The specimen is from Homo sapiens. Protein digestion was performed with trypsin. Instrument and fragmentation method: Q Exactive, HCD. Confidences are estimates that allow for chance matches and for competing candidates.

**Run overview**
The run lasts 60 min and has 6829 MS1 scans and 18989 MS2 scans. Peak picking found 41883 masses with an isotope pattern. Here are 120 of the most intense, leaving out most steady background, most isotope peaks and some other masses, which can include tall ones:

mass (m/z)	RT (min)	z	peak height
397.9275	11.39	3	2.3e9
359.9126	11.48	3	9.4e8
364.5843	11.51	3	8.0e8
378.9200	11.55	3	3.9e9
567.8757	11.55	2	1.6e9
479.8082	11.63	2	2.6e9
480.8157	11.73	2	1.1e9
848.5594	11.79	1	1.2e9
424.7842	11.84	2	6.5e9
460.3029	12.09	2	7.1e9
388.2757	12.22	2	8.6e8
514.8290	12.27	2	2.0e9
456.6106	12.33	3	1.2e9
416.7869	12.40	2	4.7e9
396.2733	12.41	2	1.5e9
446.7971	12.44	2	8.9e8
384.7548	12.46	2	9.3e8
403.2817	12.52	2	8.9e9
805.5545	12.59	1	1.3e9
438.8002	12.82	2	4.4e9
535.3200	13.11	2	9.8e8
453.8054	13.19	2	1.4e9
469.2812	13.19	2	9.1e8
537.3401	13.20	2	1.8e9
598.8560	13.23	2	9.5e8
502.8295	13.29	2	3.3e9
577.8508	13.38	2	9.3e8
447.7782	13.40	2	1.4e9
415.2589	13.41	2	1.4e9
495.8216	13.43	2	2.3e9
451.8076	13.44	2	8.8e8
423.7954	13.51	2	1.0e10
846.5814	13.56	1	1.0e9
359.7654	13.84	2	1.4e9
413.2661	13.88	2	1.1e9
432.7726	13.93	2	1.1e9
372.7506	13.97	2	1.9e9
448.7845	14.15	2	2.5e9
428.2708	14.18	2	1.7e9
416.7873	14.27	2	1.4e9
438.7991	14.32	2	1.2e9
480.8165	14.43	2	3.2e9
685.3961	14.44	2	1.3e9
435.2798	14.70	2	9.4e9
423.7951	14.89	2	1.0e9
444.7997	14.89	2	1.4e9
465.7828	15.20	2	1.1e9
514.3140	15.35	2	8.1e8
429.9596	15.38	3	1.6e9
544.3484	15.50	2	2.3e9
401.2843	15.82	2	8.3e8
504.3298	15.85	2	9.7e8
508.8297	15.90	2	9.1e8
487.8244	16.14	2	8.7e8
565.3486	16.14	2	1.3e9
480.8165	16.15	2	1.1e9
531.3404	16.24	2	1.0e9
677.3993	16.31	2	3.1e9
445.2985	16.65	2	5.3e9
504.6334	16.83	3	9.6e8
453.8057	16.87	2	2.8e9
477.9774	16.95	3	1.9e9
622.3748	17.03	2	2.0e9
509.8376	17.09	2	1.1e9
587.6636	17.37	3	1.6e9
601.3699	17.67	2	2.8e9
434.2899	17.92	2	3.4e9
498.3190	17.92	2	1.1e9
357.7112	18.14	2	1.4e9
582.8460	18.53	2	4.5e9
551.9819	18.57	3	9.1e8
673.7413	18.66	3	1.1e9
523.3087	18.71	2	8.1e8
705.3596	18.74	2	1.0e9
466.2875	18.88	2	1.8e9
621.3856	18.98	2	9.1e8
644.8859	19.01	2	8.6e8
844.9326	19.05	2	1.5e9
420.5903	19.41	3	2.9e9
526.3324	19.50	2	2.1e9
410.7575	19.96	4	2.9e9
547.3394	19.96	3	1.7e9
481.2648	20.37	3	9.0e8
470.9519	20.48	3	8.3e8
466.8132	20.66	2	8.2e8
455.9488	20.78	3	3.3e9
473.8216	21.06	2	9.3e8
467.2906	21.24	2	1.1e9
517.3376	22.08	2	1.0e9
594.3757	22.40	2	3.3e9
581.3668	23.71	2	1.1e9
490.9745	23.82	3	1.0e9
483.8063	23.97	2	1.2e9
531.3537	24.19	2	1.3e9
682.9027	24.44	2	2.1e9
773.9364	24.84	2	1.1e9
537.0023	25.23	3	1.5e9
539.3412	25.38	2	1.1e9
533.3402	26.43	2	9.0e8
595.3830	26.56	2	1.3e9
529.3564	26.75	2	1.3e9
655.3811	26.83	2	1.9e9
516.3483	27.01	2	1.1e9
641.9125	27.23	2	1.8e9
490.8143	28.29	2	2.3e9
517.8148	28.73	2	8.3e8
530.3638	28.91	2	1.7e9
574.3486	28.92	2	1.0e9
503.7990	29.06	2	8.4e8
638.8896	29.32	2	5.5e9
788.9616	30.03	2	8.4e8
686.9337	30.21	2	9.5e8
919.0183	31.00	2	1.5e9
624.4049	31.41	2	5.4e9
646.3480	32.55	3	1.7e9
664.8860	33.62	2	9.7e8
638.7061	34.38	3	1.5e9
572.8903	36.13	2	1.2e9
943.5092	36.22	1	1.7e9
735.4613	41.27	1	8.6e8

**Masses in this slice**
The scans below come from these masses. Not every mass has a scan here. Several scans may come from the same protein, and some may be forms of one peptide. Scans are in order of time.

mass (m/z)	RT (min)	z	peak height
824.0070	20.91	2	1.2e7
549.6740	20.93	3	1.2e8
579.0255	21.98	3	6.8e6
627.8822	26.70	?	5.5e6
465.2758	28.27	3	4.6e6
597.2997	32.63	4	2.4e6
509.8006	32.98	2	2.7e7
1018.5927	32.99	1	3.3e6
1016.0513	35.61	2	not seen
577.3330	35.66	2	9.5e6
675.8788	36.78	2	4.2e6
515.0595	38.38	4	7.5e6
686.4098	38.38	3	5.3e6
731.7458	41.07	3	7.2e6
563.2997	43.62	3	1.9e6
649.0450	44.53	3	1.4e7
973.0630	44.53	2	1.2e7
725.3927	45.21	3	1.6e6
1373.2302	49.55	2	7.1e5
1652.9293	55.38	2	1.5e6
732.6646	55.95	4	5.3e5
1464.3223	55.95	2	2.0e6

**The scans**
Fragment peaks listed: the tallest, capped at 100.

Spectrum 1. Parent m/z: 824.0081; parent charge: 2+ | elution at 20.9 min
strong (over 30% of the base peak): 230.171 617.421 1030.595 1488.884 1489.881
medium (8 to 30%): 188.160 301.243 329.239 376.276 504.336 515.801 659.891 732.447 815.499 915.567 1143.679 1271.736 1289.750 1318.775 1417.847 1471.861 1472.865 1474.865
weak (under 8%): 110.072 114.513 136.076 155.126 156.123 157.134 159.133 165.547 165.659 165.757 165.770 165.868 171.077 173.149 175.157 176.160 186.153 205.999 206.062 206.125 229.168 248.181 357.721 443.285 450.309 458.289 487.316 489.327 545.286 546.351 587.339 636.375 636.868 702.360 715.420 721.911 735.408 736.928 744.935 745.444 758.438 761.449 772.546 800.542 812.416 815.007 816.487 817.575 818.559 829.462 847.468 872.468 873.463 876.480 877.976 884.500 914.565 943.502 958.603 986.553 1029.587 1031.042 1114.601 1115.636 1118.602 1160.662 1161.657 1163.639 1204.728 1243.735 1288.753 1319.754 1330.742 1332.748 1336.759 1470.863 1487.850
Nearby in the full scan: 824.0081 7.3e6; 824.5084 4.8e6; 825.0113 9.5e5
Candidate: [TMT6plex]-VNK[TMT6plex]DDIQK[TMT6plex] (almost certain, 99%)
Protein: Myosin-9 (MYH9, P35579) (or a close relative)
Ions assigned:
* 230.171 = tag ion
* 301.243 = a1+
* 329.239 = b1+
* 357.721 = y4-H2O++
* 376.276 = y1+
* 443.285 = b2+
* 458.289 = b4++
* 504.336 = y2+
* 515.801 = b5++
* 587.339 = internal NK[TMT6plex]D
* 617.421 = y3+
* 636.375 = b7++
* 659.891 = y7++
* 702.360 = internal NK[TMT6plex]DD
* 715.420 = y4-NH3+
* 732.447 = y4+
* 772.546 = a3+
* 800.542 = b3+
* 815.007 = prec-H2O++
* 815.499 = prec-NH3++
* 829.462 = y5-H2O+
* 847.468 = y5+
* 915.567 = b4+
* 1030.595 = b5+
* 1143.679 = b6+
* 1204.728 = y6+
* 1243.735 = a7+
* 1271.736 = b7+
* 1318.775 = y7+

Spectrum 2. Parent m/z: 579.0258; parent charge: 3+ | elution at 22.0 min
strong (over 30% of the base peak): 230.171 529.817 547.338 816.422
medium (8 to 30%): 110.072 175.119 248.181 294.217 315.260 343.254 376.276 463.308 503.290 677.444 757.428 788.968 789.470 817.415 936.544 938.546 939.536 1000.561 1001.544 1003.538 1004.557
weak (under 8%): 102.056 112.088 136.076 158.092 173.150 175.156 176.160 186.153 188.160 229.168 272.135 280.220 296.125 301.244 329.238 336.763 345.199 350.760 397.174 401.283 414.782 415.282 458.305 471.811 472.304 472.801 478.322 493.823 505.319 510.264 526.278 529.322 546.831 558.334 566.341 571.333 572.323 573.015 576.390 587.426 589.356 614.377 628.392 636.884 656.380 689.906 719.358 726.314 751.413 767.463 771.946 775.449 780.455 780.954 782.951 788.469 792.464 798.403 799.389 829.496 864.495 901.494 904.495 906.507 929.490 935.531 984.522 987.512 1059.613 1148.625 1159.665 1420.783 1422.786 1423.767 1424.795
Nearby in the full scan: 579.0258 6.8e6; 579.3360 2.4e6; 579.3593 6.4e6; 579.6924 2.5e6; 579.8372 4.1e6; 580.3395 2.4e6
Candidate: [TMT6plex]-K[TMT6plex]LENDTISK[TMT6plex] (almost certain, 99%)
Protein: Coiled-coil domain-containing protein 6 (CCDC6, Q16204)
Ions assigned:
* 102.056 = imm E
* 230.171 = tag ion
* 294.217 = b1++
* 350.760 = b2++
* 376.276 = y1+
* 415.282 = b3++
* 463.308 = y2+
* 472.304 = b4++
* 472.801 = b4++ iso1
* 529.817 = b5++
* 571.333 = b6-H2O++
* 573.015 = prec-H2O+++
* 576.390 = y3+
* 587.426 = b1+
* 636.884 = b7++
* 677.444 = y4+
* 775.449 = y5-NH3+
* 792.464 = y5+
* 906.507 = y6+
* 1148.625 = y8+
* 1159.665 = b6+

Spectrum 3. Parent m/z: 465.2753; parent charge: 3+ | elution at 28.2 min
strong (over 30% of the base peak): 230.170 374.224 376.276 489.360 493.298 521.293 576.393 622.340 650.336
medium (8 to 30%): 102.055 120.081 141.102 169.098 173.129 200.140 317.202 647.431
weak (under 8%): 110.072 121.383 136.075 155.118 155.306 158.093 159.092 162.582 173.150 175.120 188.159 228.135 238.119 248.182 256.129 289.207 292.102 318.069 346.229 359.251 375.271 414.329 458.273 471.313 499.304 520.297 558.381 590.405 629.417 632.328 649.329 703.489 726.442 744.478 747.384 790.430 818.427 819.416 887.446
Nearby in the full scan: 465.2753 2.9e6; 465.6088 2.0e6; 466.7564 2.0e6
Candidate: [TMT6plex]-SGFEPASLK[TMT6plex] (almost certain, 99%)
Protein: Myosin-9 (MYH9, P35579)
Ions assigned:
* 102.055 = imm E
* 120.081 = imm F
* 141.102 = internal PA-CO
* 169.098 = internal PA
* 230.170 = tag ion
* 238.119 = internal PAS-H2O
* 256.129 = internal PAS
* 289.207 = a1+
* 317.202 = b1+
* 346.229 = a2+
* 359.251 = y1-NH3+
* 374.224 = b2+
* 376.276 = y1+
* 489.360 = y2+
* 493.298 = a3+
* 521.293 = b3+
* 558.381 = y3-H2O+
* 576.393 = y3+
* 622.340 = a4+
* 629.417 = y4-H2O+
* 632.328 = b4-H2O+
* 647.431 = y4+
* 650.336 = b4+
* 744.478 = y5+
* 747.384 = b5+
* 790.430 = a6+
* 818.427 = b6+
* 887.446 = b7-H2O+

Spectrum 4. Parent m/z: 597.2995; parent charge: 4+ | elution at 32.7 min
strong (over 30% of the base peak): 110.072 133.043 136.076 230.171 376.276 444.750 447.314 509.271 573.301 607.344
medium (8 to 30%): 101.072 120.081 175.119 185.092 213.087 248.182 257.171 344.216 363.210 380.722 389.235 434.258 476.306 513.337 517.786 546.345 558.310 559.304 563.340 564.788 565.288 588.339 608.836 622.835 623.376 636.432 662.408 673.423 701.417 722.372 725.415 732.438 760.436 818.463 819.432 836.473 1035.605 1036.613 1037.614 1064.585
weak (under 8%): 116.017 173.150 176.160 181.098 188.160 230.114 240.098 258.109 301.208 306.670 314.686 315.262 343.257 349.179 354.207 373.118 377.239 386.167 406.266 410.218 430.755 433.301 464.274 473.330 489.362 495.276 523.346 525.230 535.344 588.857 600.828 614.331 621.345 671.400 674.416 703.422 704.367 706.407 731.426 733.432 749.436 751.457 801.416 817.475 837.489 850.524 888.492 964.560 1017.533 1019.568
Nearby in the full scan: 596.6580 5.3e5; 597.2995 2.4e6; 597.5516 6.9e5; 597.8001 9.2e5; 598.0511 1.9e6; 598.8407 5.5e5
Candidate: [TMT6plex]-FVFHQEQVYC[Carbamidomethyl]PDC[Carbamidomethyl]AK[TMT6plex] (almost certain, 99%)
Protein: Isoform 4 of Four and a half LIM domains protein 1 (FHL1, Q13642-4) (or a close relative)
Ions assigned:
* 101.072 = imm Q
* 110.072 = imm H
* 120.081 = imm F
* 133.043 = imm C(cam)
* 136.076 = imm Y
* 185.092 = internal PD-CO
* 213.087 = internal PD
* 230.114 = internal QE-CO
* 230.171 = tag ion
* 240.098 = internal QE-H2O
* 258.109 = internal QE
* 373.118 = internal C[Carbamidomethyl]PD
* 376.276 = y1+
* 377.239 = b1+
* 380.722 = b4++
* 386.167 = internal QEQ
* 410.218 = y5++
* 444.750 = b5++
* 447.314 = y2+
* 476.306 = b2+
* 509.271 = b6++
* 564.788 = b7-NH3++
* 565.288 = b7-NH3++ iso1
* 573.301 = b7++
* 607.344 = y3+
* 622.835 = b8++
* 623.376 = b3+
* 704.367 = b9++
* 722.372 = y4+
* 732.438 = a4+
* 760.436 = b4+
* 801.416 = y5-H2O+
* 819.432 = y5+
* 888.492 = b5+
* 1017.533 = b6+

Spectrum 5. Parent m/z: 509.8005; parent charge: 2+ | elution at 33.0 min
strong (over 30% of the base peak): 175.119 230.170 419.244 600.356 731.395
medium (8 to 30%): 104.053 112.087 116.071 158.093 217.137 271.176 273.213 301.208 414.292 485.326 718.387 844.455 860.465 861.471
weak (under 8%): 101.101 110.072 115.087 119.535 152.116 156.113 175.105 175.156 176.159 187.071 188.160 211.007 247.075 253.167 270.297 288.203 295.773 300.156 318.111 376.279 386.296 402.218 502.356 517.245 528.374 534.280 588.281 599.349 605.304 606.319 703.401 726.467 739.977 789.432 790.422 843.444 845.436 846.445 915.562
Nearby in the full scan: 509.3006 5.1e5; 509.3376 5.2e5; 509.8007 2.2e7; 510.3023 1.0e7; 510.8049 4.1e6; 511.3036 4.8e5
Candidate: [TMT6plex]-AIADMLR (almost certain, 99%)
Protein: Talin-1 (TLN1, Q9Y490)
Ions assigned:
* 104.053 = imm M
* 112.087 = imm R-NH3
* 158.093 = y1-NH3+
* 175.119 = y1+
* 187.071 = internal AD
* 230.170 = tag ion
* 247.075 = internal DM
* 271.176 = y2-NH3+
* 273.213 = a1+
* 288.203 = y2+
* 300.156 = internal IAD
* 301.208 = b1+
* 318.111 = internal ADM
* 386.296 = a2+
* 402.218 = y3-NH3+
* 414.292 = b2+
* 419.244 = y3+
* 485.326 = b3+
* 517.245 = y4-NH3+
* 588.281 = y5-NH3+
* 600.356 = b4+
* 605.304 = y5+
* 703.401 = a5+
* 718.387 = y6+
* 731.395 = b5+

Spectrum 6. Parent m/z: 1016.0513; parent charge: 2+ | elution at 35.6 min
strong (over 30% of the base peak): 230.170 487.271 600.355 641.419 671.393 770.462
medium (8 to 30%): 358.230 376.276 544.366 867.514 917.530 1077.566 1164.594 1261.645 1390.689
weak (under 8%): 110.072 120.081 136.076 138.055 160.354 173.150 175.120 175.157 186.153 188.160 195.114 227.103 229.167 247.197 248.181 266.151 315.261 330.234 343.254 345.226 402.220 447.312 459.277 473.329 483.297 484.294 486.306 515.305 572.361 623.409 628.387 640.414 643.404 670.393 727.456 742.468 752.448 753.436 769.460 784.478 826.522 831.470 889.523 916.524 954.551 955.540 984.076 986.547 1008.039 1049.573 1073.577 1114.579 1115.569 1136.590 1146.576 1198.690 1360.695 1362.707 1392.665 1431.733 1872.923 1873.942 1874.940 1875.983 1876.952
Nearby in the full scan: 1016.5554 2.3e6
Candidate: [TMT6plex]-QELAVFC[Carbamidomethyl]SPEPPAK[TMT6plex] (almost certain, 99%)
Protein: Talin-1 (TLN1, Q9Y490)
Ions assigned:
* 120.081 = imm F
* 195.114 = internal PP
* 227.103 = internal PE
* 230.170 = tag ion
* 266.151 = internal PPA
* 330.234 = a1+
* 358.230 = b1+
* 376.276 = y1+
* 447.312 = y2+
* 459.277 = a2+
* 487.271 = b2+
* 544.366 = y3+
* 572.361 = a3+
* 600.355 = b3+
* 623.409 = y4-H2O+
* 641.419 = y4+
* 671.393 = b4+
* 742.468 = a5+
* 752.448 = b5-H2O+
* 753.436 = b5-NH3+
* 770.462 = b5+
* 867.514 = y6+
* 917.530 = b6+
* 954.551 = y7+
* 1049.573 = a7+
* 1077.566 = b7+
* 1114.579 = y8+
* 1146.576 = b8-H2O+
* 1164.594 = b8+
* 1261.645 = b9+
* 1390.689 = b10+

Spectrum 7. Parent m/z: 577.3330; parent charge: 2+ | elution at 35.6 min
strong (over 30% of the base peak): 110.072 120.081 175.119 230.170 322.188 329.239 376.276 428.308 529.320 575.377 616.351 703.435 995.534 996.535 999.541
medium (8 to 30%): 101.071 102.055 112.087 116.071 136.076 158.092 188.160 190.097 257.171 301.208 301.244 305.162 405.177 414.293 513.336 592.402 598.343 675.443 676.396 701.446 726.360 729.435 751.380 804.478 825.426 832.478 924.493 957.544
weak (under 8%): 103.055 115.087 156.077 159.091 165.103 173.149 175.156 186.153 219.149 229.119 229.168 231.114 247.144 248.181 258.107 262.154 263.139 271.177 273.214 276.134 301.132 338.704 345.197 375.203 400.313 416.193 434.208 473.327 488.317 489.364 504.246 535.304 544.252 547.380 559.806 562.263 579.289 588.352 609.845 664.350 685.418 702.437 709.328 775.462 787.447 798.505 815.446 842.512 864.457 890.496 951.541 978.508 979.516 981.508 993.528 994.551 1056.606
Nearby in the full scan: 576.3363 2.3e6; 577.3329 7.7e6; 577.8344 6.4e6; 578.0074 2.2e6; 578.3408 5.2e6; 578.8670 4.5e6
Candidate: [TMT6plex]-VVFQEFR (almost certain, 99%)
Protein: Myosin-9 (MYH9, P35579)
Ions assigned:
* 101.071 = imm Q
* 102.055 = imm E
* 112.087 = imm R-NH3
* 120.081 = imm F
* 158.092 = y1-NH3+
* 175.119 = y1+
* 230.170 = tag ion
* 301.244 = a1+
* 305.162 = y2-NH3+
* 322.188 = y2+
* 329.239 = b1+
* 375.203 = internal VFQ
* 400.313 = a2+
* 405.177 = internal FQE
* 428.308 = b2+
* 434.208 = y3-NH3+
* 504.246 = internal VFQE
* 547.380 = a3+
* 562.263 = y4-NH3+
* 575.377 = b3+
* 579.289 = y4+
* 675.443 = a4+
* 685.418 = b4-H2O+
* 703.435 = b4+
* 709.328 = y5-NH3+
* 726.360 = y5+
* 804.478 = a5+
* 815.446 = b5-NH3+
* 825.426 = y6+
* 832.478 = b5+

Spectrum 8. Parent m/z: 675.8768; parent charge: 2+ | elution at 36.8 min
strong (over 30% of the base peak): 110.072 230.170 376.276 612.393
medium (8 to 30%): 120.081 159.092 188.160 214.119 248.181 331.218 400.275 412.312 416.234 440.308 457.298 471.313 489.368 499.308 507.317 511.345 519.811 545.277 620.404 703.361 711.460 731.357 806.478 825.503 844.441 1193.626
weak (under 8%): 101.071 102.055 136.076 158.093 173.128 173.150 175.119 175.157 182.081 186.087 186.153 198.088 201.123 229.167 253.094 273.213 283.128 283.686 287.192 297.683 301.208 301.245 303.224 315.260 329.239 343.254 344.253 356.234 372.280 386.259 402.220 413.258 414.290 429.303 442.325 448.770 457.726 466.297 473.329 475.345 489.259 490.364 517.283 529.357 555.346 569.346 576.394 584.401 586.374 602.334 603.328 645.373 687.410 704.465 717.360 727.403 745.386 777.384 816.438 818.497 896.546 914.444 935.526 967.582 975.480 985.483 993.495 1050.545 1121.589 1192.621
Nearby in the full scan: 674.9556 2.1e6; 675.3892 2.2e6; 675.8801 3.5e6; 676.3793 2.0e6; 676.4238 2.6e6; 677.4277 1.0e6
Candidate: [TMT6plex]-ADEWLMK[TMT6plex] (almost certain, 99%)
Protein: Myosin-9 (MYH9, P35579) (or a close relative)
Ions assigned:
* 102.055 = imm E
* 159.092 = imm W
* 230.170 = tag ion
* 273.213 = a1+
* 301.208 = b1+
* 376.276 = y1+
* 416.234 = b2+
* 507.317 = y2+
* 517.283 = a3+
* 545.277 = b3+
* 620.404 = y3+
* 703.361 = a4+
* 731.357 = b4+
* 806.478 = y4+
* 844.441 = b5+
* 935.526 = y5+
* 975.480 = b6+
* 1050.545 = y6+

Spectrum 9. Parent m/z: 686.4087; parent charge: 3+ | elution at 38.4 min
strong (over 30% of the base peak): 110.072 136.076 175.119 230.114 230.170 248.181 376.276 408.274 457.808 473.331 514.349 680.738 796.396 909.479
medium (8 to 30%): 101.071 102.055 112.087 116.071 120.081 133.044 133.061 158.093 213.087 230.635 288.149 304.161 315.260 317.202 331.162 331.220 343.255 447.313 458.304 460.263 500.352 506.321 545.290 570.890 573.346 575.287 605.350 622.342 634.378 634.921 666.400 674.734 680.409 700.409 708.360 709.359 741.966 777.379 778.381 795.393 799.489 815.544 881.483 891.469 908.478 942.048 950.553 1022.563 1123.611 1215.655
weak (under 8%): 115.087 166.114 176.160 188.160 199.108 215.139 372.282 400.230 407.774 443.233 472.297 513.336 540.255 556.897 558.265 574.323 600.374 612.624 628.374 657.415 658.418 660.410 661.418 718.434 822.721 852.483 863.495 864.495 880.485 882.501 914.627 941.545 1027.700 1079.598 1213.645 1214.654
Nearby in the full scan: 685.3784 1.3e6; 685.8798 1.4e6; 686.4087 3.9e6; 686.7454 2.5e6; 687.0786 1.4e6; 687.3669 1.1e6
Candidate: [TMT6plex]-LK[TMT6plex]DVLLQVDDERR (almost certain, 99%)
Protein: Myosin-9 (MYH9, P35579)
Ions assigned:
* 101.071 = imm Q
* 102.055 = imm E
* 112.087 = imm R-NH3
* 158.093 = y1-NH3+
* 166.114 = y2++
* 175.119 = y1+
* 230.170 = tag ion
* 230.635 = y3++
* 288.149 = y4++
* 315.260 = a1+
* 331.220 = y2+
* 343.255 = b1+
* 408.274 = b3++
* 443.233 = y3-NH3+
* 457.808 = b4++
* 460.263 = y3+
* 514.349 = b5++
* 558.265 = y4-NH3+
* 570.890 = b6++
* 575.287 = y4+
* 634.921 = b7++
* 680.409 = prec-H2O+++
* 680.738 = prec-NH3+++
* 741.966 = b9++
* 799.489 = b10++
* 815.544 = b3+
* 942.048 = b12++
* 1027.700 = b5+

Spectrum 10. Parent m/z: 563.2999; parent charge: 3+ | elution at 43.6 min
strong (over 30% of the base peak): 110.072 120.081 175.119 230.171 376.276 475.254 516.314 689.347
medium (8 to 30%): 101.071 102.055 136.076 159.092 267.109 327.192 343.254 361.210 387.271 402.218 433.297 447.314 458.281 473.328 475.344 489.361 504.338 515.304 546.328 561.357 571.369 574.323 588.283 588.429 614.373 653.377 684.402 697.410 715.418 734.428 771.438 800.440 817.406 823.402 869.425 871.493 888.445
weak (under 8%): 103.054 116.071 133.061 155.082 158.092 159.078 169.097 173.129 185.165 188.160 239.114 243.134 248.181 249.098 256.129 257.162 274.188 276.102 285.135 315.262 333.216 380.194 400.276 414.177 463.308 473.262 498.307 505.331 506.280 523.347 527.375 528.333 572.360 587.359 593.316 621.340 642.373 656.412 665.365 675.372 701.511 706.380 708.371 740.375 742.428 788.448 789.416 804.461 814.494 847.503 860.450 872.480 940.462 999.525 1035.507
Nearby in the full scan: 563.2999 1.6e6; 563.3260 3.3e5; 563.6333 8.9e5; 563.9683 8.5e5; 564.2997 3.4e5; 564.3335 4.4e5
Candidate: [TMT6plex]-MNVDQAFHELVR (almost certain, 99%)
Protein: Ras-related protein R-Ras2 (RRAS2, P62070)
Ions assigned:
* 101.071 = imm Q
* 102.055 = imm E
* 110.072 = imm H
* 120.081 = imm F
* 158.092 = y1-NH3+
* 175.119 = y1+
* 230.171 = tag ion
* 239.114 = internal HE-CO
* 243.134 = internal EL
* 249.098 = internal HE-H2O
* 257.162 = y2-NH3+
* 267.109 = internal HE
* 274.188 = y2+
* 285.135 = internal FH
* 327.192 = y5++
* 333.216 = a1+
* 361.210 = b1+
* 380.194 = internal HEL
* 387.271 = y3+
* 414.177 = internal FHE
* 475.254 = b2+
* 498.307 = y4-H2O+
* 516.314 = y4+
* 546.328 = a3+
* 574.323 = b3+
* 653.377 = y5+
* 689.347 = b4+
* 789.416 = a5+
* 800.440 = y6+
* 817.406 = b5+
* 860.450 = a6+
* 888.445 = b6+
* 999.525 = y8+
* 1035.507 = b7+

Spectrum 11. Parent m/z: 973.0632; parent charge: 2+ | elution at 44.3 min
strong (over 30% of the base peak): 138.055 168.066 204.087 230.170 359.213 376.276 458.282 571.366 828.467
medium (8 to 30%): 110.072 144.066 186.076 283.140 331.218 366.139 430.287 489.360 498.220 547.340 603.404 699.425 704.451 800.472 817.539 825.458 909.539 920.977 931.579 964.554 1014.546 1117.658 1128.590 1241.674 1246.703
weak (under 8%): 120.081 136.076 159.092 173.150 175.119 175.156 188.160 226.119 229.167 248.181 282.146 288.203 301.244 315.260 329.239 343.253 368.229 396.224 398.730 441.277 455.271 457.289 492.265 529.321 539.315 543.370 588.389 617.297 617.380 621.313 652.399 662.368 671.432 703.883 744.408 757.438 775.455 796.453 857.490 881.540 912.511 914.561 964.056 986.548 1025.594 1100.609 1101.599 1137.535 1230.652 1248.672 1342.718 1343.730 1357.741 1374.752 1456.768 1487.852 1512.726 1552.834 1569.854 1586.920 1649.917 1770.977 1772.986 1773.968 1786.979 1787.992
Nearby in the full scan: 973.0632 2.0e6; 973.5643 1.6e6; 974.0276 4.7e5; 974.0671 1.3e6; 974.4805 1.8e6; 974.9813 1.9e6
Candidate: [TMT6plex]-EVIQEWNLTNIK[TMT6plex] (almost certain, 99%)
Protein: Talin-1 (TLN1, Q9Y490)
Ions assigned:
* 159.092 = imm W
* 230.170 = tag ion
* 331.218 = a1+
* 359.213 = b1+
* 376.276 = y1+
* 430.287 = a2+
* 457.289 = y6-H2O++
* 458.282 = b2+
* 489.360 = y2+
* 543.370 = a3+
* 571.366 = b3+
* 603.404 = y3+
* 671.432 = a4+
* 699.425 = b4+
* 704.451 = y4+
* 800.472 = a5+
* 817.539 = y5+
* 828.467 = b5+
* 914.561 = y6-NH3+
* 931.579 = y6+
* 964.056 = prec-H2O++
* 964.554 = prec-NH3++
* 986.548 = a6+
* 1014.546 = b6+
* 1117.658 = y7+
* 1128.590 = b7+
* 1241.674 = b8+
* 1246.703 = y8+
* 1342.718 = b9+
* 1343.730 = b9+ iso1
* 1357.741 = y9-NH3+
* 1374.752 = y9+
* 1456.768 = b10+
* 1487.852 = y10+
* 1552.834 = b11-NH3+
* 1569.854 = b11+
* 1586.920 = y11+

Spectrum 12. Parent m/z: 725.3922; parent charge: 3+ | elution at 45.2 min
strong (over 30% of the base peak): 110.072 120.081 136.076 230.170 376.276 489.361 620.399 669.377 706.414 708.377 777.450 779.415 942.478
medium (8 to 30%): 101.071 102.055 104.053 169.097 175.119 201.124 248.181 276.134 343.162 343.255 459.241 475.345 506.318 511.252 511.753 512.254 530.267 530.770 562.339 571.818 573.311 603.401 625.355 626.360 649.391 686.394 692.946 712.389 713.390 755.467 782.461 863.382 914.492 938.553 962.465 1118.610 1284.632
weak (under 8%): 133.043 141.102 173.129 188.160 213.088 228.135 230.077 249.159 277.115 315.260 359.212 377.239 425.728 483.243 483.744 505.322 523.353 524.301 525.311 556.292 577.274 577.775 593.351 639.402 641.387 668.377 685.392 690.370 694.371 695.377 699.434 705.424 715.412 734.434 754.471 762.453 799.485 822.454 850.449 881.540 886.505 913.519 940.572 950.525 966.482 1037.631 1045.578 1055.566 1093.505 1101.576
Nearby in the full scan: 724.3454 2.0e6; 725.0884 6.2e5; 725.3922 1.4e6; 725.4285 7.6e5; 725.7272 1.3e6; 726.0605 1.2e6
Candidate: [TMT6plex]-LYSN[Deamidated]AYLNDLAGC[Carbamidomethyl]IK[TMT6plex] (almost certain, 99%)
Protein: Aldehyde dehydrogenase 1A1 (ALDH1A1, P00352)
Ions assigned:
* 133.043 = imm C(cam)
* 136.076 = imm Y
* 230.170 = tag ion
* 315.260 = a1+
* 343.162 = internal LND
* 343.255 = b1+
* 376.276 = y1+
* 489.361 = y2+
* 506.318 = b2+
* 593.351 = b3+
* 649.391 = y3+
* 690.370 = b4-H2O+
* 706.414 = y4+
* 708.377 = b4+
* 777.450 = y5+
* 779.415 = b5+
* 942.478 = b6+
* 1055.566 = b7+
* 1284.632 = b9+

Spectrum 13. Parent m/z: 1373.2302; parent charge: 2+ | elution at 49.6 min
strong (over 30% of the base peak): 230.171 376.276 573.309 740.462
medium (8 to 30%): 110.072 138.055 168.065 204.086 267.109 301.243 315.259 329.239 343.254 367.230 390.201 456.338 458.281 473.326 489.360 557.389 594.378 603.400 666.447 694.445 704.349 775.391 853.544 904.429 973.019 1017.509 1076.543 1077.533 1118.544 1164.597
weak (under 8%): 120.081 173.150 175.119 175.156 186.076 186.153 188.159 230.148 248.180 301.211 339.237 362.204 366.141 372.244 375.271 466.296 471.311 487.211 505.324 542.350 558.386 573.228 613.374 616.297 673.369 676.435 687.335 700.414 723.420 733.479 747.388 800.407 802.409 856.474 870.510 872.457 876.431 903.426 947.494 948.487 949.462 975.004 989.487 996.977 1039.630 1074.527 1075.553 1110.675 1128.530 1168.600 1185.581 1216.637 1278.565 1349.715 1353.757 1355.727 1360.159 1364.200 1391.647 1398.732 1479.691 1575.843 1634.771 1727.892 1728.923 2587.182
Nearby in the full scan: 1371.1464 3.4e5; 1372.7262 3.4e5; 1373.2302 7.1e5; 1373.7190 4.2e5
Candidate: [TMT6plex]-VEDMAELTC[Carbamidomethyl]LNEASVLHNLK[TMT6plex] at M+1 (almost certain, 99%)
Protein: Myosin-9 (MYH9, P35579) (or a close relative)
Ions assigned:
* 110.072 = imm H
* 230.171 = tag ion
* 301.243 = a1+
* 329.239 = b1+
* 376.276 = y1+
* 458.281 = b2+
* 489.360 = y2+
* 573.309 = b3+
* 603.400 = y3+
* 704.349 = b4+
* 740.462 = y4+
* 747.388 = a5+
* 775.391 = b5+
* 853.544 = y5+
* 876.431 = a6+
* 904.429 = b6+
* 1017.509 = b7+
* 1039.630 = y7+
* 1110.675 = y8+
* 1118.544 = b8+
* 1128.530 = b18++
* 1278.565 = b9+
* 1353.757 = y10+
* 1364.200 = prec-NH3++
* 1391.647 = b10+
* 1634.771 = b12+

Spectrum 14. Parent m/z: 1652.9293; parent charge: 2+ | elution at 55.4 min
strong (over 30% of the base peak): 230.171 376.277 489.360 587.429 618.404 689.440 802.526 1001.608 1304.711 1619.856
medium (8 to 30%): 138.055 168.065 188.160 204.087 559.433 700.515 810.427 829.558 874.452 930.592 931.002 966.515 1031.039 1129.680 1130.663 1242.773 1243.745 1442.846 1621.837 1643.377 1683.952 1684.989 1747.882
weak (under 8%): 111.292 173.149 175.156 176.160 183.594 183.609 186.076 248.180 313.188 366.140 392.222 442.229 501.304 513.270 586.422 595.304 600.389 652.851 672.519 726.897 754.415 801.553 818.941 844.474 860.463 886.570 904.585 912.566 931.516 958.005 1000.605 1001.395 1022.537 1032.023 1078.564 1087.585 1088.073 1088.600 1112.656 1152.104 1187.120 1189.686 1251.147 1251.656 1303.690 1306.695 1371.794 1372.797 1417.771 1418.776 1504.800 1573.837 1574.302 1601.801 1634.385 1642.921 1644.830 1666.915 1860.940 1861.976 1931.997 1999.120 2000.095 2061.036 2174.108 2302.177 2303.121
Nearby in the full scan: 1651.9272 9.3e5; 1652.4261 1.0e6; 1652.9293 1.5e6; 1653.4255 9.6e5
Candidate: [TMT6plex]-K[TMT6plex]LEGDSTDLSDQIAELQAQIAELK[TMT6plex] at M+2 (almost certain, 99%)
Protein: Myosin-9 (MYH9, P35579)
Ions assigned:
* 230.171 = tag ion
* 313.188 = internal QIA
* 376.277 = y1+
* 442.229 = internal QIAE
* 489.360 = y2+
* 559.433 = a1+
* 587.429 = b1+
* 600.389 = y3-H2O+
* 618.404 = y3+
* 672.519 = a2+
* 689.440 = y4+
* 700.515 = b2+
* 801.553 = a3+
* 802.526 = y5+
* 829.558 = b3+
* 874.452 = b12++
* 886.570 = b4+
* 912.566 = y6-H2O+
* 930.592 = y6+
* 931.002 = b13++
* 958.005 = b14-NH3++
* 966.515 = b14++
* 1001.608 = b5+
* 1022.537 = b15-NH3++
* 1031.039 = b15++
* 1078.564 = b16-H2O++
* 1087.585 = b16++
* 1112.656 = y8-NH3+
* 1129.680 = y8+
* 1187.120 = b18++
* 1189.686 = b7+
* 1242.773 = y9+
* 1251.147 = b19++
* 1251.656 = b19++ iso1
* 1304.711 = b8+
* 1371.794 = y10+
* 1372.797 = y10+ iso1
* 1417.771 = b9+
* 1418.776 = b9+ iso1
* 1442.846 = y11+
* 1504.800 = b10+
* 1619.856 = b11+
* 1642.921 = prec-H2O++
* 1643.377 = prec-NH3++
* 1683.952 = y13+
* 1747.882 = b12+
* 1931.997 = b14+
* 1999.120 = y16+
* 2061.036 = b15+
* 2302.177 = b17+

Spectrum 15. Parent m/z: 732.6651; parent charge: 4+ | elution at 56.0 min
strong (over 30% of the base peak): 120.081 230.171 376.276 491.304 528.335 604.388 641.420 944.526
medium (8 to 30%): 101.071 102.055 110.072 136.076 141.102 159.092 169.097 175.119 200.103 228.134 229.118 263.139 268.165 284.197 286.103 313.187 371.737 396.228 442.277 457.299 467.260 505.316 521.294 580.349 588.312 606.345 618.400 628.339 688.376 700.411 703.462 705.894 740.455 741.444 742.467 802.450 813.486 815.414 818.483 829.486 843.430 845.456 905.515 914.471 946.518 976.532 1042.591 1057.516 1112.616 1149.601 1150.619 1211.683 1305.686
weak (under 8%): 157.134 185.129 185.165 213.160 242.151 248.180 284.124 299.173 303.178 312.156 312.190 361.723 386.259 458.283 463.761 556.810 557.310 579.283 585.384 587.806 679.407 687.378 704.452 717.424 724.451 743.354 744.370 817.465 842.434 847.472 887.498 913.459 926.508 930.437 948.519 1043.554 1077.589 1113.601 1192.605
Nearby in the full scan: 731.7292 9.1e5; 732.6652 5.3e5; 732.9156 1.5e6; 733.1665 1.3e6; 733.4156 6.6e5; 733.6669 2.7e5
Candidate: [TMT6plex]-GVAALTSDPAVQAIVLDTASDVLDK[TMT6plex] (almost certain, 99%)
Protein: Talin-1 (TLN1, Q9Y490)
Ions assigned:
* 101.071 = imm Q
* 141.102 = internal PA-CO
* 157.134 = internal AL-CO
* 169.097 = internal PA
* 185.129 = internal AL
* 185.165 = internal IV-CO
* 200.103 = internal QA
* 213.160 = internal IV
* 228.134 = internal VQ
* 229.118 = internal LD
* 230.171 = tag ion
* 242.151 = internal VAA
* 268.165 = internal PAV
* 284.124 = internal DPA
* 284.197 = internal AIV
* 299.173 = internal AVQ
* 313.187 = internal QAI
* 376.276 = y1+
* 386.259 = b2+
* 396.228 = internal PAVQ
* 457.299 = b3+
* 467.260 = internal PAVQA
* 491.304 = y2+
* 528.335 = b4+
* 580.349 = internal PAVQAI
* 587.806 = y9-H2O++
* 604.388 = y3+
* 641.420 = b5+
* 703.462 = y4+
* 724.451 = b6-H2O+
* 742.467 = b6+
* 818.483 = y5+
* 887.498 = y6-H2O+
* 905.515 = y6+
* 926.508 = b8-H2O+
* 944.526 = b8+
* 1077.589 = y8+
* 1112.616 = b10+
* 1211.683 = b11+

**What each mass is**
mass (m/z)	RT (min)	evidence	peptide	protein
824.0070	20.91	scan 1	[TMT6plex]-VNK[TMT6plex]DDIQK[TMT6plex]	MYH9 (or a close relative)
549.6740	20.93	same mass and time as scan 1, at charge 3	[TMT6plex]-VNK[TMT6plex]DDIQK[TMT6plex]	MYH9 (or a close relative)
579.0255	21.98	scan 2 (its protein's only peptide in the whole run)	[TMT6plex]-K[TMT6plex]LENDTISK[TMT6plex]	CCDC6 (rests on one peptide)
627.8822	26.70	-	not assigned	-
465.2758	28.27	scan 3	[TMT6plex]-SGFEPASLK[TMT6plex]	MYH9
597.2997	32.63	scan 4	[TMT6plex]-FVFHQEQVYC[Carbamidomethyl]PDC[Carbamidomethyl]AK[TMT6plex]	FHL1 (or a close relative)
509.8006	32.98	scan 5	[TMT6plex]-AIADMLR	TLN1
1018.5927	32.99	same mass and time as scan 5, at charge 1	[TMT6plex]-AIADMLR	TLN1
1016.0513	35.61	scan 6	[TMT6plex]-QELAVFC[Carbamidomethyl]SPEPPAK[TMT6plex]	TLN1
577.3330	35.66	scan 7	[TMT6plex]-VVFQEFR	MYH9
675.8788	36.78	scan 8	[TMT6plex]-ADEWLMK[TMT6plex]	MYH9 (or a close relative)
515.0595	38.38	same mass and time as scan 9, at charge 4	[TMT6plex]-LK[TMT6plex]DVLLQVDDERR	MYH9
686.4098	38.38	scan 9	[TMT6plex]-LK[TMT6plex]DVLLQVDDERR	MYH9
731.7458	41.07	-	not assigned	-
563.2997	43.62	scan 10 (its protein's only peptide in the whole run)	[TMT6plex]-MNVDQAFHELVR	RRAS2 (rests on one peptide)
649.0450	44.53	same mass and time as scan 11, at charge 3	[TMT6plex]-EVIQEWNLTNIK[TMT6plex]	TLN1
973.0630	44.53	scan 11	[TMT6plex]-EVIQEWNLTNIK[TMT6plex]	TLN1
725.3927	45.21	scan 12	[TMT6plex]-LYSN[Deamidated]AYLNDLAGC[Carbamidomethyl]IK[TMT6plex]	ALDH1A1
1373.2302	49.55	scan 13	[TMT6plex]-VEDMAELTC[Carbamidomethyl]LNEASVLHNLK[TMT6plex] at M+1	MYH9 (or a close relative)
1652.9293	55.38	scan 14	[TMT6plex]-K[TMT6plex]LEGDSTDLSDQIAELQAQIAELK[TMT6plex] at M+2	MYH9
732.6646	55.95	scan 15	[TMT6plex]-GVAALTSDPAVQAIVLDTASDVLDK[TMT6plex]	TLN1
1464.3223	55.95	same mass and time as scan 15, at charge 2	[TMT6plex]-GVAALTSDPAVQAIVLDTASDVLDK[TMT6plex]	TLN1

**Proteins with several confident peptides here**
- Scans 1, 3, 7, 8, 9, 13 and 14: 7 peptides of Myosin-9 (MYH9, P35579). These scans cover residues 39-47, 67-74, 83-102, 581-587, 712-718, 1052-1075 and 1844-1856 of its 1960 residues. 3 of the peptides could also come from a close relative.
- Scans 5, 6, 11 and 15: 4 peptides of Talin-1 (TLN1, Q9Y490). These scans cover residues 346-357, 1137-1161, 2155-2168 and 2211-2217 of its 2541 residues.